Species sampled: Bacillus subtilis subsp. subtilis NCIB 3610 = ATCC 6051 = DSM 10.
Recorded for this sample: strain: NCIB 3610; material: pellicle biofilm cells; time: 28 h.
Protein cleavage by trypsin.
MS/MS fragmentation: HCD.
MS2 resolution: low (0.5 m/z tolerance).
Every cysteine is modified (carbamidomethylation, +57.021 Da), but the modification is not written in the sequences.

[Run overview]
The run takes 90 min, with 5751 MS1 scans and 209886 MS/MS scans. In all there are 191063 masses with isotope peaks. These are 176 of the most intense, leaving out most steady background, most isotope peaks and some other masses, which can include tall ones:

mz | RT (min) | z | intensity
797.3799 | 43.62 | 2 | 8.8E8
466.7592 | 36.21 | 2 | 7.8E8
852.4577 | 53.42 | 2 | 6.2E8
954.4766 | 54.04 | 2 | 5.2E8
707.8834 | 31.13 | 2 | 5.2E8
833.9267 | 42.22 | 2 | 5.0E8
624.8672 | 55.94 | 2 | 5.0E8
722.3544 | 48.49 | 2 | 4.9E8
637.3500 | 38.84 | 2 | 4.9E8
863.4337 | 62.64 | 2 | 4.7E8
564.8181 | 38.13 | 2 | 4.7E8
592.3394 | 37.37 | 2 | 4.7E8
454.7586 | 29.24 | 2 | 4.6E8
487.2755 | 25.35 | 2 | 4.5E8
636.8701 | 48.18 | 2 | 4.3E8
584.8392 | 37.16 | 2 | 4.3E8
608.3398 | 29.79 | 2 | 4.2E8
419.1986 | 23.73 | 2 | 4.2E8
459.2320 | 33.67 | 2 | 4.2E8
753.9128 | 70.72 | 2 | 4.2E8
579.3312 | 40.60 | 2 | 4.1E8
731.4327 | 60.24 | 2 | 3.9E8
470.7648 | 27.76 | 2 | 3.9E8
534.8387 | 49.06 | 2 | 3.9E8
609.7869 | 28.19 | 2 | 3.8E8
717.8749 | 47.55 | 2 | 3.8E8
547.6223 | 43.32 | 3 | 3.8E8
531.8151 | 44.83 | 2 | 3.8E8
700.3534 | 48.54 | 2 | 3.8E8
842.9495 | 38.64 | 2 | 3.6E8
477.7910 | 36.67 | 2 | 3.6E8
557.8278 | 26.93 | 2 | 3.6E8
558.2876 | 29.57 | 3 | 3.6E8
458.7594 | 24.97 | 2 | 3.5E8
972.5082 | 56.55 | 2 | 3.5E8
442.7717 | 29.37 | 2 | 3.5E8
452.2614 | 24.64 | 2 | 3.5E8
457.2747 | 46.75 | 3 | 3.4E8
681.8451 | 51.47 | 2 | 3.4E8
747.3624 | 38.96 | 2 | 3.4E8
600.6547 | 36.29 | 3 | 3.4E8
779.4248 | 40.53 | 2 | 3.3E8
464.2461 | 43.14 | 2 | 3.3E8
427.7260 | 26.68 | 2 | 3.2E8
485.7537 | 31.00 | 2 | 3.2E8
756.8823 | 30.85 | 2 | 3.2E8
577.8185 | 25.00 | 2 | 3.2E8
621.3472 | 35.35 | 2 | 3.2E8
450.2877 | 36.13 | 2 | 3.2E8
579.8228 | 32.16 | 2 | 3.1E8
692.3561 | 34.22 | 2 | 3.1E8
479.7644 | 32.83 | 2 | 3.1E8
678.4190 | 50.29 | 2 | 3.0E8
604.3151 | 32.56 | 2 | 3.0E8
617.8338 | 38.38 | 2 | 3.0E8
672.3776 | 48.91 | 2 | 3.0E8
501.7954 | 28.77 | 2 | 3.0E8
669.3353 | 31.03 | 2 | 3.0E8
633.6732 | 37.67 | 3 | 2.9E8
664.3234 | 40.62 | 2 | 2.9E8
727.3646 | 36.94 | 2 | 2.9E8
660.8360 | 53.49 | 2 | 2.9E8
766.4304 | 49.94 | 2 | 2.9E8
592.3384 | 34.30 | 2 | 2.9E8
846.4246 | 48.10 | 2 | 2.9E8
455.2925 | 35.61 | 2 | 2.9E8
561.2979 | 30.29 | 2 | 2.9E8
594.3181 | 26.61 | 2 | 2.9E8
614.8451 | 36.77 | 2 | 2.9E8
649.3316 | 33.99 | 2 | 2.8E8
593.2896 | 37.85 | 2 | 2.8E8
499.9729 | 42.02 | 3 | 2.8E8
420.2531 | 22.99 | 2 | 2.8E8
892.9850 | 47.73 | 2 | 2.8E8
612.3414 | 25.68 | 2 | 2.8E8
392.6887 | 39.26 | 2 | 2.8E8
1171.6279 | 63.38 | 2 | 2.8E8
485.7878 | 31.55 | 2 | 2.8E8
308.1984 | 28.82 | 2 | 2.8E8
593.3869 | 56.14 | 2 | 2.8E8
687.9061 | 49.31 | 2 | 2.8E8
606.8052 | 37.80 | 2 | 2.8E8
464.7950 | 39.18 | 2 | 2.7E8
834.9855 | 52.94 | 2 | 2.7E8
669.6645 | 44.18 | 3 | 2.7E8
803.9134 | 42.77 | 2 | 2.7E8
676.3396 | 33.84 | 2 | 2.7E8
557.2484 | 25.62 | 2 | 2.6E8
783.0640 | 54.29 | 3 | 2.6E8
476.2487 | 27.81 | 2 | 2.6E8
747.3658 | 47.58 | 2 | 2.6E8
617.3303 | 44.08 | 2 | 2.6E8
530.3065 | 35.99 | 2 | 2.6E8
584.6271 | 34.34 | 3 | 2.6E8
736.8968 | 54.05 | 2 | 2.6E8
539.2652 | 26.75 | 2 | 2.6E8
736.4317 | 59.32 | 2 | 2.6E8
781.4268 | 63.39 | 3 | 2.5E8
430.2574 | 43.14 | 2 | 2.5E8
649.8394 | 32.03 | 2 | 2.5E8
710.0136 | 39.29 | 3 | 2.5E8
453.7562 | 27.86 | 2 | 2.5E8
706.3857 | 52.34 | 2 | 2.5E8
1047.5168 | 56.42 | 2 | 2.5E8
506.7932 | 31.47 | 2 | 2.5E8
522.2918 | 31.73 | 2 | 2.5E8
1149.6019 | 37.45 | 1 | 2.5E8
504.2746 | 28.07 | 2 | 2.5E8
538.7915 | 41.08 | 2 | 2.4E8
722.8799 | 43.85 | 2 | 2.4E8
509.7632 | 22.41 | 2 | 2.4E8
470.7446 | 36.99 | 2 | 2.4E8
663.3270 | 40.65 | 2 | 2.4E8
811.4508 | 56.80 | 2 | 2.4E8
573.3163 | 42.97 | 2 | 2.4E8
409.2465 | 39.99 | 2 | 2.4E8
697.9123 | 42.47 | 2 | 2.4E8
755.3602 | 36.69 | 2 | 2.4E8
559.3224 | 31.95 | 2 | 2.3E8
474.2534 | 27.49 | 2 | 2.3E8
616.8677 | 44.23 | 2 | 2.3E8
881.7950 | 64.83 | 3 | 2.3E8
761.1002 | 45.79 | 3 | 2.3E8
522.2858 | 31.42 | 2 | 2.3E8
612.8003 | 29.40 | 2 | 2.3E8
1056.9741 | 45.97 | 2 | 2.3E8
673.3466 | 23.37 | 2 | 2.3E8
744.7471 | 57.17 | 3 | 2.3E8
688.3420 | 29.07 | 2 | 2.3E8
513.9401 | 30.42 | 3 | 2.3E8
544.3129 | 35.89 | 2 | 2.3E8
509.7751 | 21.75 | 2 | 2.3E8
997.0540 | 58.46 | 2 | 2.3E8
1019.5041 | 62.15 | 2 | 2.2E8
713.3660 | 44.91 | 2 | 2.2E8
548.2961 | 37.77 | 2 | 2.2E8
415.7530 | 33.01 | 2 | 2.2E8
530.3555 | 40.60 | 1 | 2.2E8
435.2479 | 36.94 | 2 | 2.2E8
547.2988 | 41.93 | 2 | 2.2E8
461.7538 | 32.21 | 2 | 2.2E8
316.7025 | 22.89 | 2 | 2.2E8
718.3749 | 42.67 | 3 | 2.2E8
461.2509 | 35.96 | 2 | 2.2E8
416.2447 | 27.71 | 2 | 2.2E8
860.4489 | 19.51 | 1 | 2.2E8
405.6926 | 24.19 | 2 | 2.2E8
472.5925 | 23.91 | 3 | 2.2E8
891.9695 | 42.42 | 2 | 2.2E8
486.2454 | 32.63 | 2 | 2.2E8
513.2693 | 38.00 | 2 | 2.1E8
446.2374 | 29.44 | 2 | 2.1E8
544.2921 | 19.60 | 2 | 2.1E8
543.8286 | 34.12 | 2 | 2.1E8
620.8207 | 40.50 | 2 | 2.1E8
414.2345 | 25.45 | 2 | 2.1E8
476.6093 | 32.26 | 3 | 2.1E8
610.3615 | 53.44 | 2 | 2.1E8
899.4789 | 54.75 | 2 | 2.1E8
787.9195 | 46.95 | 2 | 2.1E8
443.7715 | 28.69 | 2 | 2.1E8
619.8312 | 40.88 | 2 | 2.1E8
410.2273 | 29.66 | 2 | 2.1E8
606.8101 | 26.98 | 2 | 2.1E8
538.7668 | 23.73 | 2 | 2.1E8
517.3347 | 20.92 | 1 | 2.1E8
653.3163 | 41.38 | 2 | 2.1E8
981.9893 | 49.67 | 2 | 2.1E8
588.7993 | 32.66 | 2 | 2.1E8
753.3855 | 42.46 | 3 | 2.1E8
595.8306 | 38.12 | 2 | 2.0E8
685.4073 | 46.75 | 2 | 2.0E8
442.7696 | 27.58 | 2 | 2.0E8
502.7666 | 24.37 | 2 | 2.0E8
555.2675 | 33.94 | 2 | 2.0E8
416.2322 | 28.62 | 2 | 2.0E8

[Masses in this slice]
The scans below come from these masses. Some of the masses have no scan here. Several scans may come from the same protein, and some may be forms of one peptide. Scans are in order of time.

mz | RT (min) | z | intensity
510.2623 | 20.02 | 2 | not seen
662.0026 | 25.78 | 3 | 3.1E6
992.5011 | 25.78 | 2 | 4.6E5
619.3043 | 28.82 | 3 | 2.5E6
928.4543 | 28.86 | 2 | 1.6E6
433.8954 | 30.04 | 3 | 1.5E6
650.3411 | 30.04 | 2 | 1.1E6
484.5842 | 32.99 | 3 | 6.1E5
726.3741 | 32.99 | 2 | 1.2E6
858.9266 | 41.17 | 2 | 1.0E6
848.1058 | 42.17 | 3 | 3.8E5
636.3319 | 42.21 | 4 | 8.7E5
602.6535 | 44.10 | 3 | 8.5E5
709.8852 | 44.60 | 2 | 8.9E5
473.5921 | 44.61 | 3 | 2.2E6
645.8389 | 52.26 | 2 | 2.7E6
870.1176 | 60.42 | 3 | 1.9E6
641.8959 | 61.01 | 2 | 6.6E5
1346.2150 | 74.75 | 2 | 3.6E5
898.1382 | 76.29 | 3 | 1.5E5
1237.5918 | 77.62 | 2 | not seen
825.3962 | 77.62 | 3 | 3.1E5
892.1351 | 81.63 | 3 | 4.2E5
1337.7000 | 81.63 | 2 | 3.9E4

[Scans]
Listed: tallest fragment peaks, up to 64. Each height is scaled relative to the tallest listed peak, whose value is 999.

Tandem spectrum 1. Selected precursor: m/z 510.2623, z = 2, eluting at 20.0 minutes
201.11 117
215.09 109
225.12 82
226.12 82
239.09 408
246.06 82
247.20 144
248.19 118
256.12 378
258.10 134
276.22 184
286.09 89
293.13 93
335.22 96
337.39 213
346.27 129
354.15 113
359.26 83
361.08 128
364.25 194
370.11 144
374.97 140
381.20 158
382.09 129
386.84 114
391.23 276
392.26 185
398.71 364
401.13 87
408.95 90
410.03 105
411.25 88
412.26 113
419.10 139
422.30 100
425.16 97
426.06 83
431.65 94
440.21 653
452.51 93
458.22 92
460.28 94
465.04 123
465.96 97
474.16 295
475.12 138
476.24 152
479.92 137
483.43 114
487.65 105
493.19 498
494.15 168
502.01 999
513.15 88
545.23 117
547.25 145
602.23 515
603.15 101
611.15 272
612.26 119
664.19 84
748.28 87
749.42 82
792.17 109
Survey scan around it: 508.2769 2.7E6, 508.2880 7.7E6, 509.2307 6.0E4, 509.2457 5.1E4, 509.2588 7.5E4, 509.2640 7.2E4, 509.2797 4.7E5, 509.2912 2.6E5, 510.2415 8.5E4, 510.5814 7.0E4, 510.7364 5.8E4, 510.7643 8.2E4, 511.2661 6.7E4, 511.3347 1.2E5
Labelled peaks: -
Match: none found

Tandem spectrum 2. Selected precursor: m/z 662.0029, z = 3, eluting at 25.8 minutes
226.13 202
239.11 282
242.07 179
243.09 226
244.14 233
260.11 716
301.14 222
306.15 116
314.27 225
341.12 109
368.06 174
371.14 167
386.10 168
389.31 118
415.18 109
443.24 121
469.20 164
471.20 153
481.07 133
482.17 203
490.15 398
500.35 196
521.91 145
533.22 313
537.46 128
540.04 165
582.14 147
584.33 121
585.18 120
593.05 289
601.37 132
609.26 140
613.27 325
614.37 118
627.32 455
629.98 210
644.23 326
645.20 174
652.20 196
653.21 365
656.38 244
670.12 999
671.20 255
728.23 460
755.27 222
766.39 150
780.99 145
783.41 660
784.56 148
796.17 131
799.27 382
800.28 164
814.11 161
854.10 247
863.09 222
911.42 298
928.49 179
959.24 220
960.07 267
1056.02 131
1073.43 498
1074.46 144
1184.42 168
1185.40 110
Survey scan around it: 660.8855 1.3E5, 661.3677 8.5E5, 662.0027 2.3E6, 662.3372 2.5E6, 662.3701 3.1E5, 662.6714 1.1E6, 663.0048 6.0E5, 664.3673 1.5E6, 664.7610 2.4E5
Labelled peaks: 242.07 (y2-H2O) | 243.09 (y2-NH3) | 260.11 (y2) | 314.27 (y5^2 or b3) | 371.14 (y3-H2O) | 389.31 (y3) | 415.18 (a4) | 443.24 (b4) | 482.17 (b5-H2O) | 490.15 (y4) | 537.46 (y9^2) | 584.33 (b11-H2O^2) | 601.37 (y10^2) | 609.26 (y5-H2O) | 613.27 (b6) | 614.37 (b6 iso1) | 627.32 (y5) | 653.21 (b7-NH3) | 728.23 (y6) | 783.41 (b8) | 784.56 (b8 iso1) | 799.27 (y7) | 800.28 (y7 iso1) | 863.09 (b16^2) | 911.42 (b9) | 928.49 (y17^2) | 1073.43 (y9) | 1074.46 (y9 iso1) | 1184.42 (y10-NH3) | 1185.40 (y10-NH3 iso1)
Match: KANEGLGLQNCATHTEIK (prob. 0.99)

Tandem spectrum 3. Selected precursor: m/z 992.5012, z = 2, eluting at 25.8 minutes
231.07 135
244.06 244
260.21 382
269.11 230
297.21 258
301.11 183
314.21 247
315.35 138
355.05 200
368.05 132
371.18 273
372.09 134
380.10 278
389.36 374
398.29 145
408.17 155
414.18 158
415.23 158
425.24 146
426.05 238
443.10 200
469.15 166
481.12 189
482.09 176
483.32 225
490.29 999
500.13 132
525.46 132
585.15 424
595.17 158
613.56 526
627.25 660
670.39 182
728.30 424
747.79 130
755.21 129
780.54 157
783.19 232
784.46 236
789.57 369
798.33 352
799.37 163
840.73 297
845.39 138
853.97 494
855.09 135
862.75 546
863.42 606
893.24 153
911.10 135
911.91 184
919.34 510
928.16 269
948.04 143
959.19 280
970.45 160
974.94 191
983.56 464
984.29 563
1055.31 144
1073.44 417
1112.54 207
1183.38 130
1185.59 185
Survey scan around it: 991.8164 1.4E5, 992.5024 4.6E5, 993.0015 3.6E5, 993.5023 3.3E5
Same neutral mass as scan 2, in a different charge state and at about the same time. Recurring here: that scan's b4, b6, y2, y3, y4, y5, y6 and y9.
Labelled peaks: 260.21 (y2) | 297.21 (b3-NH3) | 314.21 (b3) | 371.18 (y3-H2O) | 389.36 (y3) | 415.23 (a4) | 425.24 (b4-H2O) | 443.10 (b4) | 483.32 (b5-NH3) | 490.29 (y4) | 500.13 (b5) | 613.56 (b6) | 627.25 (y5) | 670.39 (b7) | 728.30 (y6) | 798.33 (b15^2) | 983.56 (precursor-H2O^2) | 1073.44 (y9) | 1185.59 (b11)
Match: KANEGLGLQNCATHTEIK (prob. 0.99)

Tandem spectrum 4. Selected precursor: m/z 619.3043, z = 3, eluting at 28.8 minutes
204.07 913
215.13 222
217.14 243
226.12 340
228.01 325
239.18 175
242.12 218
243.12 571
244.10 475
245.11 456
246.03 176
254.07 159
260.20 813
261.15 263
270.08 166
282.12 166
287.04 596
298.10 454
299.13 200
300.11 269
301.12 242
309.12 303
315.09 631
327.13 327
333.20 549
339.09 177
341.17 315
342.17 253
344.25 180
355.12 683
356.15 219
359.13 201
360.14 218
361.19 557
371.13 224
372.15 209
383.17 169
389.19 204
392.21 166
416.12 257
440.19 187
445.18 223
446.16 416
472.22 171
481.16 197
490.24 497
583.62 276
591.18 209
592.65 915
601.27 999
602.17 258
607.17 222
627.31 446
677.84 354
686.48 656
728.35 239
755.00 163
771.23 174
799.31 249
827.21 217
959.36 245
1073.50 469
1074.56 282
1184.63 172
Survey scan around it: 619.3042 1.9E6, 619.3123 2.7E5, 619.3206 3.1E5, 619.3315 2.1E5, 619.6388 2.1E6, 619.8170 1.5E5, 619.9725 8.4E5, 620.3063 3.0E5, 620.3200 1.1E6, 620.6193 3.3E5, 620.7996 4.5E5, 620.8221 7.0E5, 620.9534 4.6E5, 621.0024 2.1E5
Against scan 2, this peptide measures about 128.10 Da lighter. Shared peaks include scan 2's y2, y3, y4, y5, y6, y9 and y10^2. Moved by the same mass: that scan's b4 to 315.09 (b3 here).
Labelled peaks: 242.12 (y2-H2O) | 243.12 (y2-NH3 or b5^2) | 260.20 (y2) | 287.04 (a3) | 298.10 (b3-NH3) | 315.09 (b3) | 355.12 (b4-NH3) | 356.15 (b4-NH3 iso1) | 383.17 (b8-H2O^2) | 389.19 (y3) | 392.21 (b8^2) | 440.19 (b9-H2O^2) | 472.22 (y4-H2O) | 490.24 (y4) | 601.27 (y10^2) | 627.31 (y5) | 686.48 (y12^2) | 728.35 (y6) | 771.23 (y14^2) | 799.31 (y7 or b15^2) | 959.36 (y8) | 1073.50 (y9) | 1074.56 (y9 iso1)
Match: ANEGLGLQNCATHTEIK (prob. 0.99)

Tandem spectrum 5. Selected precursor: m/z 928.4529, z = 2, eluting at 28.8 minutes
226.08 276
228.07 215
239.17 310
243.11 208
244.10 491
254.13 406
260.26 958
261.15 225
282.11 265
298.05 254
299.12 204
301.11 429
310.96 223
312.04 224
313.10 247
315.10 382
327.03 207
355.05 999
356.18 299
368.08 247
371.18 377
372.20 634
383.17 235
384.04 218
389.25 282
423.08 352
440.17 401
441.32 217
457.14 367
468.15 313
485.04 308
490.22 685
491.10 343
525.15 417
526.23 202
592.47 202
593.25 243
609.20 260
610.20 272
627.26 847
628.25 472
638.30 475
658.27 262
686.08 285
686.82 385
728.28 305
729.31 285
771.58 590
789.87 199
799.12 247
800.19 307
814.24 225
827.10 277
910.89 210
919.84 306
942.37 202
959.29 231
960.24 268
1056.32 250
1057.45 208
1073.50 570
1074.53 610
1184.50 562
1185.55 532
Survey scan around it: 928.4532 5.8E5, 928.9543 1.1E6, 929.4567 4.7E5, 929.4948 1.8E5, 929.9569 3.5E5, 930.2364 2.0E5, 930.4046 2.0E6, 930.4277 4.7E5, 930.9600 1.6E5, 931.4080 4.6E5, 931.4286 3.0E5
Same neutral mass as scan 4, in a different charge state and at about the same time. Recurring here: that scan's y2, y3, y4, y5, y6, y8, y9 and y14^2.
Labelled peaks: 243.11 (y2-NH3) | 260.26 (y2) | 298.05 (b3-NH3) | 315.10 (b3) | 355.05 (b4-NH3) | 356.18 (b4-NH3 iso1) | 372.20 (b4) | 389.25 (y3) | 468.15 (b5-NH3) | 485.04 (b5) | 490.22 (y4) | 525.15 (b6-NH3) | 627.26 (y5) | 638.30 (b7-NH3) | 728.28 (y6) | 771.58 (y14^2) | 799.12 (b15^2 or y7) | 919.84 (precursor-H2O^2) | 942.37 (y8-NH3) | 959.29 (y8) | 1073.50 (y9)
Match: ANEGLGLQNCATHTEIK (prob. 0.99)

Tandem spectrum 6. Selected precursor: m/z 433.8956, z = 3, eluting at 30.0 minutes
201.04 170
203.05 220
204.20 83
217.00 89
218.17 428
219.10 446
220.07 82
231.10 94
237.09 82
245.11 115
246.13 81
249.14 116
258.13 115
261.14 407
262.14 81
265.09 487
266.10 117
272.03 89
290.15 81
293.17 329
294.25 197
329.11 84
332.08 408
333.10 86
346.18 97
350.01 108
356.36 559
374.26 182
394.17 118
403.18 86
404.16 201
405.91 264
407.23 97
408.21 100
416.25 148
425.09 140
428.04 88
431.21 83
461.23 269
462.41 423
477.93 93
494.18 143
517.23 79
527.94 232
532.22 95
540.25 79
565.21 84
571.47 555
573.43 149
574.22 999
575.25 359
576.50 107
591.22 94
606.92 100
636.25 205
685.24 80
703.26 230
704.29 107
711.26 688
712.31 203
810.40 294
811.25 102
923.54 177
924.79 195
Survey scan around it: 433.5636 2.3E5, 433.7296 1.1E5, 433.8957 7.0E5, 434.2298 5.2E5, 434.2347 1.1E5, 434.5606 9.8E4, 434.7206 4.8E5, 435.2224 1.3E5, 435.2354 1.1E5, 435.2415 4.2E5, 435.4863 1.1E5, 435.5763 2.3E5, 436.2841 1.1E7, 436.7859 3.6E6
Labelled peaks: 201.04 (y2-NH3) | 218.17 (y2) | 329.11 (y3-H2O) | 356.36 (y7^2) | 404.16 (y4) | 405.91 (y8^2) | 428.04 (precursor-H2O^3) | 462.41 (y9^2) | 517.23 (y5) | 527.94 (y10^2) | 571.47 (y11^2) | 574.22 (y6) | 575.25 (y6 iso1) | 606.92 (y12^2) | 711.26 (y7) | 712.31 (y7 iso1) | 810.40 (y8) | 811.25 (y8 iso1) | 923.54 (y9)
Match: SASMLVHGIGEAK (prob. 0.99)

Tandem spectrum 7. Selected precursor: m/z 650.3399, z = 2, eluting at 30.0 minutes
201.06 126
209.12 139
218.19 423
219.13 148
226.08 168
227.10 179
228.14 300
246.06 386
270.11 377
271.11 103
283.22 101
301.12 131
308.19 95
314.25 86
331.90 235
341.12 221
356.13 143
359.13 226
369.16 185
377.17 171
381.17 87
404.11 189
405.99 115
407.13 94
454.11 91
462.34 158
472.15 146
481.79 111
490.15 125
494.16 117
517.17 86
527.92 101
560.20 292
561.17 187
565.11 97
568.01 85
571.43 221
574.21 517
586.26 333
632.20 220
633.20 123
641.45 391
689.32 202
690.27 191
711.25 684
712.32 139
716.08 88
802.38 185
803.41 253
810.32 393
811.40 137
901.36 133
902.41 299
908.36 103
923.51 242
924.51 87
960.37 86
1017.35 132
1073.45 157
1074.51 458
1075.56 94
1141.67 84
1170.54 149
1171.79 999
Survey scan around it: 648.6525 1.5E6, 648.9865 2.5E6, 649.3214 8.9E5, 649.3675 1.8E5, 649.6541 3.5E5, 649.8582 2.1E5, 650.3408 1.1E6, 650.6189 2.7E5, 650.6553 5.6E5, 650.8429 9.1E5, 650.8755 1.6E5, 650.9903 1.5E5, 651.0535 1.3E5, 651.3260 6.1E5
Same neutral mass as scan 6, at another charge and at about the same time. The peaks in common include scan 6's y6, y7, y7^2, y8, y9, y9^2, y10^2 and y11^2.
Labelled peaks: 201.06 (y2-NH3) | 218.19 (y2) | 246.06 (b3) | 356.13 (y7^2) | 359.13 (b4-H2O) | 377.17 (b4) | 404.11 (y4) | 462.34 (y9^2) | 472.15 (b5-H2O) | 490.15 (b5) | 517.17 (y5) | 527.92 (y10^2) | 571.43 (y11^2) | 574.21 (y6) | 641.45 (precursor-H2O^2) | 711.25 (y7) | 712.32 (y7 iso1) | 810.32 (y8) | 811.40 (y8 iso1) | 923.51 (y9) | 924.51 (y9 iso1)
Match: SASMLVHGIGEAK (prob. 0.99)

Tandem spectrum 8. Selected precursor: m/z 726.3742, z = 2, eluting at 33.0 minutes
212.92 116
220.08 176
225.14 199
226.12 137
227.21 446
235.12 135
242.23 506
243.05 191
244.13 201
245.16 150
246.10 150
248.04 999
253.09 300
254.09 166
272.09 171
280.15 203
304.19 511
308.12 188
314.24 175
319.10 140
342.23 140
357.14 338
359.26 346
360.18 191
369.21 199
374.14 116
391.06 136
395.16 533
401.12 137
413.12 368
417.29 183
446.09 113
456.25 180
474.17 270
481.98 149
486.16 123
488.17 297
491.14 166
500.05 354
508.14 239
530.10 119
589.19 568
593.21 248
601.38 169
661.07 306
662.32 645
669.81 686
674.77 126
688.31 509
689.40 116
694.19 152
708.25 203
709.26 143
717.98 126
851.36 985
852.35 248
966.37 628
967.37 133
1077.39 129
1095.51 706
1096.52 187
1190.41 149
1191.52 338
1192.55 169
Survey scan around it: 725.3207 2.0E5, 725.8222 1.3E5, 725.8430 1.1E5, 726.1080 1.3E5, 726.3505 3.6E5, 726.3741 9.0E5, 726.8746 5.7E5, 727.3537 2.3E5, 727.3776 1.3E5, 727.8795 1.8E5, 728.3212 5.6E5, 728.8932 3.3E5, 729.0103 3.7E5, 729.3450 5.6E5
Labelled peaks: 225.14 (b2-NH3) | 242.23 (b2) | 246.10 (y2) | 357.14 (b3) | 359.26 (y3) | 486.16 (b4) | 488.17 (y4) | 589.19 (y5) | 669.81 (y11^2) | 688.31 (y6) | 689.40 (y6 iso1) | 851.36 (y7) | 852.35 (y7 iso1) | 966.37 (y8) | 967.37 (y8 iso1) | 1095.51 (y9) | 1096.52 (y9 iso1)
Match: LKDEDYVTELAR (prob. 0.99)

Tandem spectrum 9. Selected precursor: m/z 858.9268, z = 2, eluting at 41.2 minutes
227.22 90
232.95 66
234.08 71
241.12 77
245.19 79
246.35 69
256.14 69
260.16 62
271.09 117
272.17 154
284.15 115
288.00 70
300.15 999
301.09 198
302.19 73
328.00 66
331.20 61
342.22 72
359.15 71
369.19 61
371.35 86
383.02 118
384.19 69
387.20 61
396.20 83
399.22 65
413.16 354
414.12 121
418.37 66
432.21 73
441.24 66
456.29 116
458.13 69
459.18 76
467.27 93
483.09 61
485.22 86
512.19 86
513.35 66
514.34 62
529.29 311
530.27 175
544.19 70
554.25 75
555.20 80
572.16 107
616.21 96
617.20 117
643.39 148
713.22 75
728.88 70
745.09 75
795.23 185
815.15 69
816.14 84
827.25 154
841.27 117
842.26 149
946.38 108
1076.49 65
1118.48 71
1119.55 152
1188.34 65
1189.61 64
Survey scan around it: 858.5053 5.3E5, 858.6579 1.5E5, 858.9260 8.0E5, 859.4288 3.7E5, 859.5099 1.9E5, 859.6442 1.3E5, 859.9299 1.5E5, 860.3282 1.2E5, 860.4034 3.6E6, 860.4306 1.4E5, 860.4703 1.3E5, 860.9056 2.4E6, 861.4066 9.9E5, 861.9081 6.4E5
Labelled peaks: 272.17 (a3) | 300.15 (b3) | 413.16 (b4) | 414.12 (b4 iso1) | 432.21 (y3) | 512.19 (b5) | 529.29 (y4) | 616.21 (y5) | 842.26 (y7-NH3) | 946.38 (y8) | 1118.48 (y10)
Match: DAIIVSGDSDQSPWVK (prob. 0.99)

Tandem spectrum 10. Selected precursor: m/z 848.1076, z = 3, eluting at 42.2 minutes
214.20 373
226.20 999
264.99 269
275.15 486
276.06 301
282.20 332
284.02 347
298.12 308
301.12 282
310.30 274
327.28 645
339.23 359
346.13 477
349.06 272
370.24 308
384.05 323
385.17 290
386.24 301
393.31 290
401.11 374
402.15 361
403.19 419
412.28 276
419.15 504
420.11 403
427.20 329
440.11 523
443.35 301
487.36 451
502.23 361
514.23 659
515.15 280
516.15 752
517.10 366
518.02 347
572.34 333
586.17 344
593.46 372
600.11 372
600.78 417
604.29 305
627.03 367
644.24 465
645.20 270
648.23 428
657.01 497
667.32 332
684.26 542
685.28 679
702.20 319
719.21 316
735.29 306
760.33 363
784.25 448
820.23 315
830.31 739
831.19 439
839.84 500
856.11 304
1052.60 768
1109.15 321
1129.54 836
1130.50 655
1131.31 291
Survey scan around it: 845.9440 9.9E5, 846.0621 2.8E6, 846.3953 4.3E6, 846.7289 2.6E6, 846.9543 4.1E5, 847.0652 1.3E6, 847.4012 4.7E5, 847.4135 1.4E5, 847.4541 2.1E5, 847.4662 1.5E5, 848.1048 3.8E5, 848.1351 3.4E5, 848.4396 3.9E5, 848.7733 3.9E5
Labelled peaks: 275.15 (y2) | 346.13 (y3) | 412.28 (a4) | 440.11 (b4) | 600.11 (b11^2 or y16^3) | 604.29 (y5) | 644.24 (b6) | 657.01 (b12^2) | 719.21 (y6) | 784.25 (y14^2) | 856.11 (b16^2) | 1129.54 (y10) | 1130.50 (y10 iso1)
Match: TPQIGFTETSHITPSILDEEAKK (prob. 0.99)

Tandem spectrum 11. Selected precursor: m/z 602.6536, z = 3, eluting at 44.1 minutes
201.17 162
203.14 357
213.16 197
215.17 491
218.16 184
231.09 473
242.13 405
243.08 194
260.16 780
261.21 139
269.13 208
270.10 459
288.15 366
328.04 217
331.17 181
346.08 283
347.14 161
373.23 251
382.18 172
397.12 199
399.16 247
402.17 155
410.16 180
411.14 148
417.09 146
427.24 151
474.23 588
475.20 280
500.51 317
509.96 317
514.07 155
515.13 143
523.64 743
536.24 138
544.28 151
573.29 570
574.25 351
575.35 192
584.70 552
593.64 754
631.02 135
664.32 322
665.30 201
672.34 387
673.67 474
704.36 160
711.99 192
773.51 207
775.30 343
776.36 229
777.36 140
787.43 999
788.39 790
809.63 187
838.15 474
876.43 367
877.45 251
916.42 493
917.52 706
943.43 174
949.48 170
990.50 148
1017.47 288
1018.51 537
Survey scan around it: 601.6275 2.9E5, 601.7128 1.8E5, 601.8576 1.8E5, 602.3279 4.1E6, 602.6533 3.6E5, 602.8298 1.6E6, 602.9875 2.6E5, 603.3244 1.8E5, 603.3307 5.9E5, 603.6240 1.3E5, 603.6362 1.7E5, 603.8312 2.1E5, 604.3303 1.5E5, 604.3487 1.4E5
Labelled peaks: 242.13 (b3-H2O) | 260.16 (b3) | 382.18 (b8^2) | 573.29 (y10^2) | 673.67 (y12^2) | 773.51 (y6) | 809.63 (y15^2) | 838.15 (y16^2) | 943.43 (y8)
Match: MGASLSNTTGLLDRLEK (prob. 0.90)

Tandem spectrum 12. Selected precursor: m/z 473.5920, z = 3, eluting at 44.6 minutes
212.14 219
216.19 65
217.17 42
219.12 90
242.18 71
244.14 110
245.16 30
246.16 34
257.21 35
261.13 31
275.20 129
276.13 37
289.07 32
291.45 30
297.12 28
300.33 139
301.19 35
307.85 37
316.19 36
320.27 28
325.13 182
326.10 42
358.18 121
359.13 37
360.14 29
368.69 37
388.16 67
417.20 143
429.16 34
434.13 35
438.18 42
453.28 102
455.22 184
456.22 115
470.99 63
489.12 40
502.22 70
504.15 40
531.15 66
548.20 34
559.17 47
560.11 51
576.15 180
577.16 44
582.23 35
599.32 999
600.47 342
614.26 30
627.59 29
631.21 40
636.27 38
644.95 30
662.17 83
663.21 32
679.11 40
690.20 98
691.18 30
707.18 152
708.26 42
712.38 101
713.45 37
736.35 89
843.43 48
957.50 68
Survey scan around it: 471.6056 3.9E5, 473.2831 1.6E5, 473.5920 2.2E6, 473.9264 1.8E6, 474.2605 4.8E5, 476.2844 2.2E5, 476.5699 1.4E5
Labelled peaks: 219.12 (b2) | 275.20 (y2) | 300.33 (y5^2) | 388.16 (y3) | 502.22 (y4) | 559.17 (b5-NH3) | 576.15 (b5) | 577.16 (b5 iso1) | 582.23 (y5-NH3) | 599.32 (y5) | 600.47 (y5 iso1) | 636.27 (y11^2) | 690.20 (b6-NH3) | 691.18 (b6-NH3 iso1) | 707.18 (b6) | 708.26 (b6 iso1) | 712.38 (y6) | 713.45 (y6 iso1) | 843.43 (y7) | 957.50 (y8)
Match: FAGWNMIPNIKK (prob. 0.99)

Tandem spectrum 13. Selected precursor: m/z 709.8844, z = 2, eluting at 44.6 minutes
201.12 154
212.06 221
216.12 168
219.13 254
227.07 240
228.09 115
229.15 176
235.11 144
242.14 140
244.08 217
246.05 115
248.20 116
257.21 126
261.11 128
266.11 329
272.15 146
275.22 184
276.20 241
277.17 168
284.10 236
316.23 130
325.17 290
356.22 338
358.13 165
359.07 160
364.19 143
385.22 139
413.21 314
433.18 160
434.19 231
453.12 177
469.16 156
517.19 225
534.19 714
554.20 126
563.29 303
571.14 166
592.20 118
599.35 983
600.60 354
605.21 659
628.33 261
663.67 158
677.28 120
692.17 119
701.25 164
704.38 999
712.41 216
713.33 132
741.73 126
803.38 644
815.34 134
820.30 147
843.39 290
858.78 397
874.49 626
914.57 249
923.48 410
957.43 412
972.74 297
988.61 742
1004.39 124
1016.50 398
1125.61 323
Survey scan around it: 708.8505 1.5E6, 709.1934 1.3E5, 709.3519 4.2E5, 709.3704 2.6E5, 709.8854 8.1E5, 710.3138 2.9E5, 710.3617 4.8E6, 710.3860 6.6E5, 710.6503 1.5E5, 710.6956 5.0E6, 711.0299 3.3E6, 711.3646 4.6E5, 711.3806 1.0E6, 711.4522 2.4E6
Same neutral mass as scan 12, in a different charge state and at about the same time. Shared peaks include that scan's b2, y2, y5, y6, y7 and y8.
Labelled peaks: 201.12 (b2-H2O) | 219.13 (b2) | 248.20 (a3) | 257.21 (y2-H2O) | 275.22 (y2) | 276.20 (b3) | 434.19 (a4) | 599.35 (y5) | 600.60 (y10^2) | 712.41 (y6) | 713.33 (y6 iso1) | 820.30 (b7) | 843.39 (y7) | 957.43 (y8)
Match: FAGWNMIPNIKK (prob. 0.99)

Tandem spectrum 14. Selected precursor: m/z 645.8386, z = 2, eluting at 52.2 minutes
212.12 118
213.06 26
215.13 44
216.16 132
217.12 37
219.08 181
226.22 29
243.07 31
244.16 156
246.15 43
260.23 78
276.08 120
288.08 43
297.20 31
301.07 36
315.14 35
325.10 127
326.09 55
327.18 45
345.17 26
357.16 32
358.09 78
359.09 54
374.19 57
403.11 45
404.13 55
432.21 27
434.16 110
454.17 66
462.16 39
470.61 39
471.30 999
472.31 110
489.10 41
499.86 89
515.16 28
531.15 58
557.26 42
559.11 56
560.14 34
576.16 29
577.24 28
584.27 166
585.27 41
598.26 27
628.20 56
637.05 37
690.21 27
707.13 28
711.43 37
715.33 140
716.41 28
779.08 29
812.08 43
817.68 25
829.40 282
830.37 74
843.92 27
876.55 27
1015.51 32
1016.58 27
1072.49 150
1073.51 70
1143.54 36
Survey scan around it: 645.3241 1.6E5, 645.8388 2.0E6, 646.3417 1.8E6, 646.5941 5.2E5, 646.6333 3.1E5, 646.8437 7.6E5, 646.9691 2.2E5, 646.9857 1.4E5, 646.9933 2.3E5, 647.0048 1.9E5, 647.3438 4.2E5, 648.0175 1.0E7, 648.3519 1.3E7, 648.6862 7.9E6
Compared with scan 12, the neutral mass is about 128.09 Da lighter. Recurring here: that scan's b2 and b5. Moved by the same mass: scan 12's y3 to 260.23 (y2 here), y4 to 374.19 (y3 here), y5 to 471.30 (y4 here), y6 to 584.27 (y5 here), y7 to 715.33 (y6 here).
Labelled peaks: 219.08 (b2) | 260.23 (y2) | 276.08 (b3) | 357.16 (y3-NH3) | 374.19 (y3) | 434.16 (a4) | 454.17 (y4-NH3) | 462.16 (b4) | 471.30 (y4) | 472.31 (y4 iso1) | 559.11 (b5-NH3) | 576.16 (b5) | 584.27 (y5) | 585.27 (y5 iso1) | 690.21 (b6-NH3) | 715.33 (y6) | 716.41 (y6 iso1) | 829.40 (y7) | 830.37 (y7 iso1) | 1015.51 (y8) | 1072.49 (y9) | 1073.51 (y9 iso1) | 1143.54 (y10)
Match: FAGWNMIPNIK (prob. 0.99)

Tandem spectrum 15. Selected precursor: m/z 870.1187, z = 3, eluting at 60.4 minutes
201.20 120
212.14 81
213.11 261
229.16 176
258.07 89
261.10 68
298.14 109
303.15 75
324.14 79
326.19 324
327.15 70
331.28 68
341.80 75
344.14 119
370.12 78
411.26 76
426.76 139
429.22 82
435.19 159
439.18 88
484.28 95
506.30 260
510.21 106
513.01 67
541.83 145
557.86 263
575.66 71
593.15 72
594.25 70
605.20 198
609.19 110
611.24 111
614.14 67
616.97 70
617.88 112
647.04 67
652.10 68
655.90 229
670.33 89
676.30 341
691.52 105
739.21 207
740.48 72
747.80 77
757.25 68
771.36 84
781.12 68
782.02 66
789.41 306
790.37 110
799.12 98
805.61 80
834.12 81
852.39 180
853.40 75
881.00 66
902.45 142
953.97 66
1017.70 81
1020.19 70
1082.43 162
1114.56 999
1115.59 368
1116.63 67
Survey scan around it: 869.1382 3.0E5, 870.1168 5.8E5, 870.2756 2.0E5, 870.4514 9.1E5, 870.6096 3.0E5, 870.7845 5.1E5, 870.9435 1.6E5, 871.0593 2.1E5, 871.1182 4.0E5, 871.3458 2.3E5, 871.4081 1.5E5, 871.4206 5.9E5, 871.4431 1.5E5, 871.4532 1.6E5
Labelled peaks: 212.14 (b4^2) | 324.14 (b3) | 370.12 (b7^2) | 426.76 (b8^2) | 435.19 (y5) | 484.28 (b9^2) | 506.30 (y6) | 541.83 (b10^2) | 557.86 (y12^2) | 593.15 (b6-H2O) | 605.20 (y7) | 611.24 (b6) | 655.90 (b12^2) | 676.30 (y8) | 691.52 (b13^2) | 739.21 (b7) | 747.80 (b14^2) | 771.36 (y9-H2O) | 789.41 (y9) | 790.37 (y9 iso1) | 852.39 (b8) | 853.40 (b8 iso1) | 902.45 (y10) | 1082.43 (b10) | 1114.56 (y12) | 1115.59 (y12 iso1)
Match: VHSVGMQLDDIDAIPDIIAVAGGSSK (prob. 0.99)

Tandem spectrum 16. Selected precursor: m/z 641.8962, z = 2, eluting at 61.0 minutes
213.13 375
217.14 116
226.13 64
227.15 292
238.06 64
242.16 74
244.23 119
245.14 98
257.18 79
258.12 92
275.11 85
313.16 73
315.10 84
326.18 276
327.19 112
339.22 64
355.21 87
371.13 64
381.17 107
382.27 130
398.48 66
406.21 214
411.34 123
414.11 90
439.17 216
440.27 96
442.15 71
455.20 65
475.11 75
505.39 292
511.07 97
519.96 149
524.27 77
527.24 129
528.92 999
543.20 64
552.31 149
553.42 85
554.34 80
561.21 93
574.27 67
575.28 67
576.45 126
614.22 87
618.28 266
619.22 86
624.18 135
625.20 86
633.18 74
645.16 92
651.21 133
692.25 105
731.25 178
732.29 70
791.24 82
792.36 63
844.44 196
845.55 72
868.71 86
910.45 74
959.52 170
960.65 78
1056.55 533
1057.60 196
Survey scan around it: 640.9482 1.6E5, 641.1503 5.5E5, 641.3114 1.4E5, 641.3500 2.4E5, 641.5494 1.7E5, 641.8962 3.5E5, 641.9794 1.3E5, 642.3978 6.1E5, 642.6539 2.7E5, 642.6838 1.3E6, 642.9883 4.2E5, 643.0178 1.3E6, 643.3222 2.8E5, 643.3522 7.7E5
Labelled peaks: 227.15 (b2) | 257.18 (y2-H2O) | 258.12 (y2-NH3) | 275.11 (y2) | 406.21 (y3) | 439.17 (b4) | 524.27 (a5) | 528.92 (y9^2) | 552.31 (b5) | 618.28 (y5) | 619.22 (y5 iso1) | 731.25 (y6) | 732.29 (y6 iso1) | 844.44 (y7) | 845.55 (y7 iso1) | 959.52 (y8) | 960.65 (y8 iso1) | 1056.55 (y9) | 1057.60 (y9 iso1)
Match: LLPDLLLVMQK (prob. 0.99)

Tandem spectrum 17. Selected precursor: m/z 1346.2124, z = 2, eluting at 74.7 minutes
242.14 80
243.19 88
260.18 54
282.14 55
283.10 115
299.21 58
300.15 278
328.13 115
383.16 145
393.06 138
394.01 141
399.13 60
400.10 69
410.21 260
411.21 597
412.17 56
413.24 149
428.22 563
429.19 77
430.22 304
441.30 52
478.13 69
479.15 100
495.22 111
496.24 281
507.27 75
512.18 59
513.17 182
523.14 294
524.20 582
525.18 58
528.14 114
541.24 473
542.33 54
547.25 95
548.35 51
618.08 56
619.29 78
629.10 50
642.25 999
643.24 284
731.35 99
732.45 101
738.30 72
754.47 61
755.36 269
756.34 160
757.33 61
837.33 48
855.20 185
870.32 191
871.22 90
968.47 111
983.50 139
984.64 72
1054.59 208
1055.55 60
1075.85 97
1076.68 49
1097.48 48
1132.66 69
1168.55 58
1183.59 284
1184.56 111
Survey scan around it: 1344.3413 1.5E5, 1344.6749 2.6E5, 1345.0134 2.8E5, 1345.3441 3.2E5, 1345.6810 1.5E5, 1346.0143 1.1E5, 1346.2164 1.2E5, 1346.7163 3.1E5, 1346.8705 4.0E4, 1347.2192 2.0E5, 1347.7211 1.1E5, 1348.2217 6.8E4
Labelled peaks: 242.14 (y2-H2O) | 243.19 (b2 or y2-NH3) | 260.18 (y2) | 282.14 (b3-H2O) | 283.10 (b3-NH3) | 300.15 (b3) | 400.10 (a4) | 410.21 (b4-H2O) | 411.21 (b4-NH3) | 413.24 (y4-NH3) | 428.22 (b4) | 429.19 (b4 iso1) | 430.22 (y4) | 513.17 (a5) | 523.14 (b5-H2O) | 524.20 (b5-NH3) | 525.18 (b5-NH3 iso1) | 541.24 (b5) | 542.33 (b5 iso1) | 642.25 (y6) | 643.24 (y6 iso1) | 738.30 (y7-NH3) | 755.36 (y7) | 756.34 (y7 iso1) | 870.32 (y8) | 871.22 (y8 iso1) | 983.50 (y9) | 984.64 (y9 iso1) | 1054.59 (y10) | 1055.55 (y10 iso1) | 1132.66 (y21^2) | 1183.59 (y11) | 1184.56 (y11 iso1)
Match: QNGQIPETAEDLVIEAIDIPDGLLK (prob. 0.50) or QNGQIPETAEDLVIEAIDLPDGLLK (prob. 0.50)
Leucine and isoleucine cannot be told apart here.

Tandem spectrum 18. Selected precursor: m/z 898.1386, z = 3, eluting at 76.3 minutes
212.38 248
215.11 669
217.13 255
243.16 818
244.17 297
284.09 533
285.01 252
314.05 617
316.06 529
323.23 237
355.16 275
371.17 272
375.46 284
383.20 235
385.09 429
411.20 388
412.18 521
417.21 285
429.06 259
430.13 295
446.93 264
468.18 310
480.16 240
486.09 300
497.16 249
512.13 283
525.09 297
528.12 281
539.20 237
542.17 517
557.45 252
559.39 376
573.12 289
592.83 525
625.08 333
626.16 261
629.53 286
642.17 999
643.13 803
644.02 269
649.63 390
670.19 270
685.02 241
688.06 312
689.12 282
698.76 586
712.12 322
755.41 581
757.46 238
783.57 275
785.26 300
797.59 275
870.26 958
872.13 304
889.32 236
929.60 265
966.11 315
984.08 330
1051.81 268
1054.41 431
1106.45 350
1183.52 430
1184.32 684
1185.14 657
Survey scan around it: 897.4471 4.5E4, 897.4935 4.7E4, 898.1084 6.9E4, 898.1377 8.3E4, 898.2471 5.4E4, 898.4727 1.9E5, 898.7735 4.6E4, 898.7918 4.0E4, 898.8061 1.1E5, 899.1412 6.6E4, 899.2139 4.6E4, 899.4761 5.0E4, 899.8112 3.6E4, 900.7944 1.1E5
Labelled peaks: 355.16 (y3-H2O) | 412.18 (y4-H2O) | 429.06 (b4) | 430.13 (y4) | 525.09 (b5-NH3) | 528.12 (y5-NH3 or y10^2) | 542.17 (b5) | 642.17 (y6) | 649.63 (b12^2) | 698.76 (b13^2 or y13^2) | 755.41 (b14^2 or y7) | 870.26 (y8) | 1054.41 (y10) | 1183.52 (y11) | 1184.32 (b11)
Match: QN[Deamidated]GQIPETAEDLVIEAIDIPDGLLK (prob. 0.45) or Q[Deamidated]NGQIPETAEDLVIEAIDIPDGLLK (prob. 0.45)
The site of the modification is ambiguous.

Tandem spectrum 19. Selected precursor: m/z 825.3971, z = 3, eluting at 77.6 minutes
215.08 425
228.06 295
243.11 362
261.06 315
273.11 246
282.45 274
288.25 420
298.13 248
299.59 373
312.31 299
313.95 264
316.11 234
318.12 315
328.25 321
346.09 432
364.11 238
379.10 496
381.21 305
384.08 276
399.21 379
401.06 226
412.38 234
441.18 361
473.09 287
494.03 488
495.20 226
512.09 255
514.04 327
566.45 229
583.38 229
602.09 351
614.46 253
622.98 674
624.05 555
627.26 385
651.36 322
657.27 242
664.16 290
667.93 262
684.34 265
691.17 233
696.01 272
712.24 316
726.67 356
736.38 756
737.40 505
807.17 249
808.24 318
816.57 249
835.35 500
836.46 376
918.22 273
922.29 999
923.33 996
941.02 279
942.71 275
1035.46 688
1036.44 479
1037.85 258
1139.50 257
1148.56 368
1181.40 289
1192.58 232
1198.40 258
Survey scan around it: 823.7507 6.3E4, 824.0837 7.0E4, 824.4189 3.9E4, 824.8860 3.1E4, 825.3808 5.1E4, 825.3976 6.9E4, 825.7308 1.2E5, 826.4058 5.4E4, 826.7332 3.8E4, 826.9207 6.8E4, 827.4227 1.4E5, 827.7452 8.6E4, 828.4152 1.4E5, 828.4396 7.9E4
Labelled peaks: 273.11 (b3) | 312.31 (y5^2) | 379.10 (y3) | 494.03 (y4) | 622.98 (y5) | 664.16 (b12^2) | 736.38 (y6) | 835.35 (y7) | 922.29 (y8) | 1035.46 (y9) | 1036.44 (y9 iso1) | 1148.56 (y10)
Match: TNGMTLTEEGYELLSVLEDTMK (prob. 0.90)

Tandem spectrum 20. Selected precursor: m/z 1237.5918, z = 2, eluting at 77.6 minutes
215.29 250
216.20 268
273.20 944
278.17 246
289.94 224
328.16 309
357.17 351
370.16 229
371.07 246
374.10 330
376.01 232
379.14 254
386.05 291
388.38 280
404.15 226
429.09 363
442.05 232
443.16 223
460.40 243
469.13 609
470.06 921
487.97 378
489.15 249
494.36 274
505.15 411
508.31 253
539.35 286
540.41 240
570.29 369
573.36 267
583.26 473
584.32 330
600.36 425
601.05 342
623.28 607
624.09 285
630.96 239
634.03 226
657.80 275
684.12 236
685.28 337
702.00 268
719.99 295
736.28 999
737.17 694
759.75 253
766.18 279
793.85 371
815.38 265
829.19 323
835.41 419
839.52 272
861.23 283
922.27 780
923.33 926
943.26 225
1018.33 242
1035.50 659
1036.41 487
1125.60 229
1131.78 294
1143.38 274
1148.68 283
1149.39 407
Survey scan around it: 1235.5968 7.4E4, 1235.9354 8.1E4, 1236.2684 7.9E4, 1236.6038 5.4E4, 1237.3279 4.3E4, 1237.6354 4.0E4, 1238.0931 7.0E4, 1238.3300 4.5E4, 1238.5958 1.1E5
The same neutral mass as scan 19, in a different charge state and at about the same time. The peaks in common include that scan's b3, y3, y5, y6, y7, y8, y9 and y10.
Labelled peaks: 216.20 (b2) | 273.20 (b3) | 278.17 (y2) | 379.14 (y3) | 386.05 (b4-H2O) | 404.15 (b4) | 505.15 (b5) | 623.28 (y5) | 624.09 (y5 iso1) | 736.28 (y6) | 835.41 (y7) | 922.27 (y8) | 1035.50 (y9) | 1036.41 (y9 iso1) | 1148.68 (y10)
Match: TNGMTLTEEGYELLSVLEDTMK (prob. 0.99)

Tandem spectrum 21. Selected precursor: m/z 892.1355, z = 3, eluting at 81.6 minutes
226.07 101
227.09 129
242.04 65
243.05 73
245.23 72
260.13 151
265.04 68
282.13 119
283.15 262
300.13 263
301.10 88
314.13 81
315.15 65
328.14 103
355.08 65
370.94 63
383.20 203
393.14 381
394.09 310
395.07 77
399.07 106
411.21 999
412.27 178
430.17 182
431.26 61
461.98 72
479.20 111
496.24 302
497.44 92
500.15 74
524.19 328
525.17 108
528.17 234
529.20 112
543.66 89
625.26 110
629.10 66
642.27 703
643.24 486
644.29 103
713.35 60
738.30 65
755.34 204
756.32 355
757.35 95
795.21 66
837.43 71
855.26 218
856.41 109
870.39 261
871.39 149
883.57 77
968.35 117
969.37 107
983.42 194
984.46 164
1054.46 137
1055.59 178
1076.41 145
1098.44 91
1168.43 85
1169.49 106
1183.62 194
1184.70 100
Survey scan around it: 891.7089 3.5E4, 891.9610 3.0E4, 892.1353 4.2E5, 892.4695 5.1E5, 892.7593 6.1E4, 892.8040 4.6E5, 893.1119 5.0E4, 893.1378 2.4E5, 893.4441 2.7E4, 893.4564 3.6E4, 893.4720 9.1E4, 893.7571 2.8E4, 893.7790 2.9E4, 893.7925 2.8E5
Labelled peaks: 226.07 (b2) | 242.04 (y2-H2O) | 243.05 (y2-NH3) | 260.13 (y2) | 265.04 (b3-H2O) | 283.15 (b3) | 355.08 (y3-H2O) | 393.14 (b4-H2O) | 411.21 (b4) | 412.27 (b4 iso1) | 430.17 (y4) | 431.26 (y4 iso1) | 524.19 (b5) | 525.17 (b5 iso1) | 528.17 (y5-NH3 or y10^2) | 625.26 (y6-NH3) | 642.27 (y6) | 738.30 (y7-NH3) | 755.34 (y7) | 837.43 (b16-H2O^2) | 870.39 (y8) | 871.39 (y8 iso1) | 983.42 (y9) | 1054.46 (y10) | 1076.41 (y20^2) | 1183.62 (y11) | 1184.70 (y11 iso1)
Match: [Gln->pyro-Glu]-QNGQIPETAEDLVIEAIDIPDGLLK (prob. 0.50) or [Gln->pyro-Glu]-QNGQIPETAEDLVIEAIDLPDGLLK (prob. 0.50)
Leucine and isoleucine cannot be told apart here.

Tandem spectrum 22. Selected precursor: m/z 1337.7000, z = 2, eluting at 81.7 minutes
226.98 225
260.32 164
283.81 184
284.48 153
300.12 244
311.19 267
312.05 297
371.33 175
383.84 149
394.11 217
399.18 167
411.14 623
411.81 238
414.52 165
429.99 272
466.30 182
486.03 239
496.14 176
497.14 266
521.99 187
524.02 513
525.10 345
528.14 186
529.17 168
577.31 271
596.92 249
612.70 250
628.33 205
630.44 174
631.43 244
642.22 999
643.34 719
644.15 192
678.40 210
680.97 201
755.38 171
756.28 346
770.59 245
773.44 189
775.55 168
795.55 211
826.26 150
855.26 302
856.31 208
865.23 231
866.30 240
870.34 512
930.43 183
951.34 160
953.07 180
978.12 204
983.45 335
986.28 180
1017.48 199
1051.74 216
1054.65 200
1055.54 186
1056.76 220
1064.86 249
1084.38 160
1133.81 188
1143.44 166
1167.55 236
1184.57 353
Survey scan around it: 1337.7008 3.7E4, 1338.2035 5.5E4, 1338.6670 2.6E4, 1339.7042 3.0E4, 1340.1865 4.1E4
Labelled peaks: 394.11 (b4-NH3) | 411.14 (b4) | 429.99 (y4) | 496.14 (a5) | 524.02 (b5) | 528.14 (y5-NH3) | 642.22 (y6) | 755.38 (y7) | 870.34 (y8) | 983.45 (y9) | 1054.65 (y10)
Match: [Gln->pyro-Glu]-QNGQIPETAEDLVIEAIDIPDGLLK (prob. 0.45) or [Gln->pyro-Glu]-QNGQIPETAEDLVIEAIDLPDGLLK (prob. 0.45)
Leucine and isoleucine cannot be told apart here.

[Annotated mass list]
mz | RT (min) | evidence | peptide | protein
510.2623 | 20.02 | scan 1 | not assigned | -
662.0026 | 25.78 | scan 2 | KANEGLGLQNCATHTEIK | bacD
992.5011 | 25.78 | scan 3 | KANEGLGLQNCATHTEIK | bacD
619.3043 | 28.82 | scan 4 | ANEGLGLQNCATHTEIK | bacD
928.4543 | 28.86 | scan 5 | ANEGLGLQNCATHTEIK | bacD
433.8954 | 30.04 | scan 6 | SASMLVHGIGEAK | cggR
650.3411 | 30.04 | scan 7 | SASMLVHGIGEAK | cggR
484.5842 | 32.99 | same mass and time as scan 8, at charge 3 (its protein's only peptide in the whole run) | LKDEDYVTELAR | divIC (rests on one peptide)
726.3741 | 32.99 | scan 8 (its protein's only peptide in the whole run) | LKDEDYVTELAR | divIC (rests on one peptide)
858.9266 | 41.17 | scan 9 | DAIIVSGDSDQSPWVK | cggR
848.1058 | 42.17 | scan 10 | TPQIGFTETSHITPSILDEEAKK | bacD
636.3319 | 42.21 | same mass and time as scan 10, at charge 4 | TPQIGFTETSHITPSILDEEAKK | bacD
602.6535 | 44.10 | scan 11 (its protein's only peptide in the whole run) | MGASLSNTTGLLDRLEK | yfiV (rests on one peptide)
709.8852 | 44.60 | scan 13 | FAGWNMIPNIKK | bacD
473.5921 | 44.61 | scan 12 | FAGWNMIPNIKK | bacD
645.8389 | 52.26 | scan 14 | FAGWNMIPNIK | bacD
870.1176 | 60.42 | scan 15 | VHSVGMQLDDIDAIPDIIAVAGGSSK | cggR
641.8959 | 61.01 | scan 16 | LLPDLLLVMQK | cggR
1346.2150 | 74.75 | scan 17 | QNGQIPETAEDLVIEAIDIPDGLLK (I or L uncertain) | bacD
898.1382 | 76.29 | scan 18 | QN[Deamidated]GQIPETAEDLVIEAIDIPDGLLK (site uncertain) | bacD
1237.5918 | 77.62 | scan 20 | TNGMTLTEEGYELLSVLEDTMK | cggR
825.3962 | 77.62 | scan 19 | TNGMTLTEEGYELLSVLEDTMK | cggR
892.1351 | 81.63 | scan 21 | [Gln->pyro-Glu]-QNGQIPETAEDLVIEAIDIPDGLLK (I or L uncertain) | bacD
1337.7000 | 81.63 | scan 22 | [Gln->pyro-Glu]-QNGQIPETAEDLVIEAIDIPDGLLK (I or L uncertain) | bacD

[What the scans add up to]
- Scans 2, 3, 4, 5, 10, 12, 13, 14, 17, 18, 21 and 22: 6 peptides of Alanine--anticapsin ligase (bacD, P39641). These scans cover residues 266-288, 296-313, 329-340 and 386-410 of its 472 residues.
- Scans 6, 7, 9, 15, 16, 19 and 20: 5 peptides of Central glycolytic genes regulator (cggR, O32253). These scans cover residues 11-21, 68-89, 109-124, 233-245 and 285-310 of its 340 residues.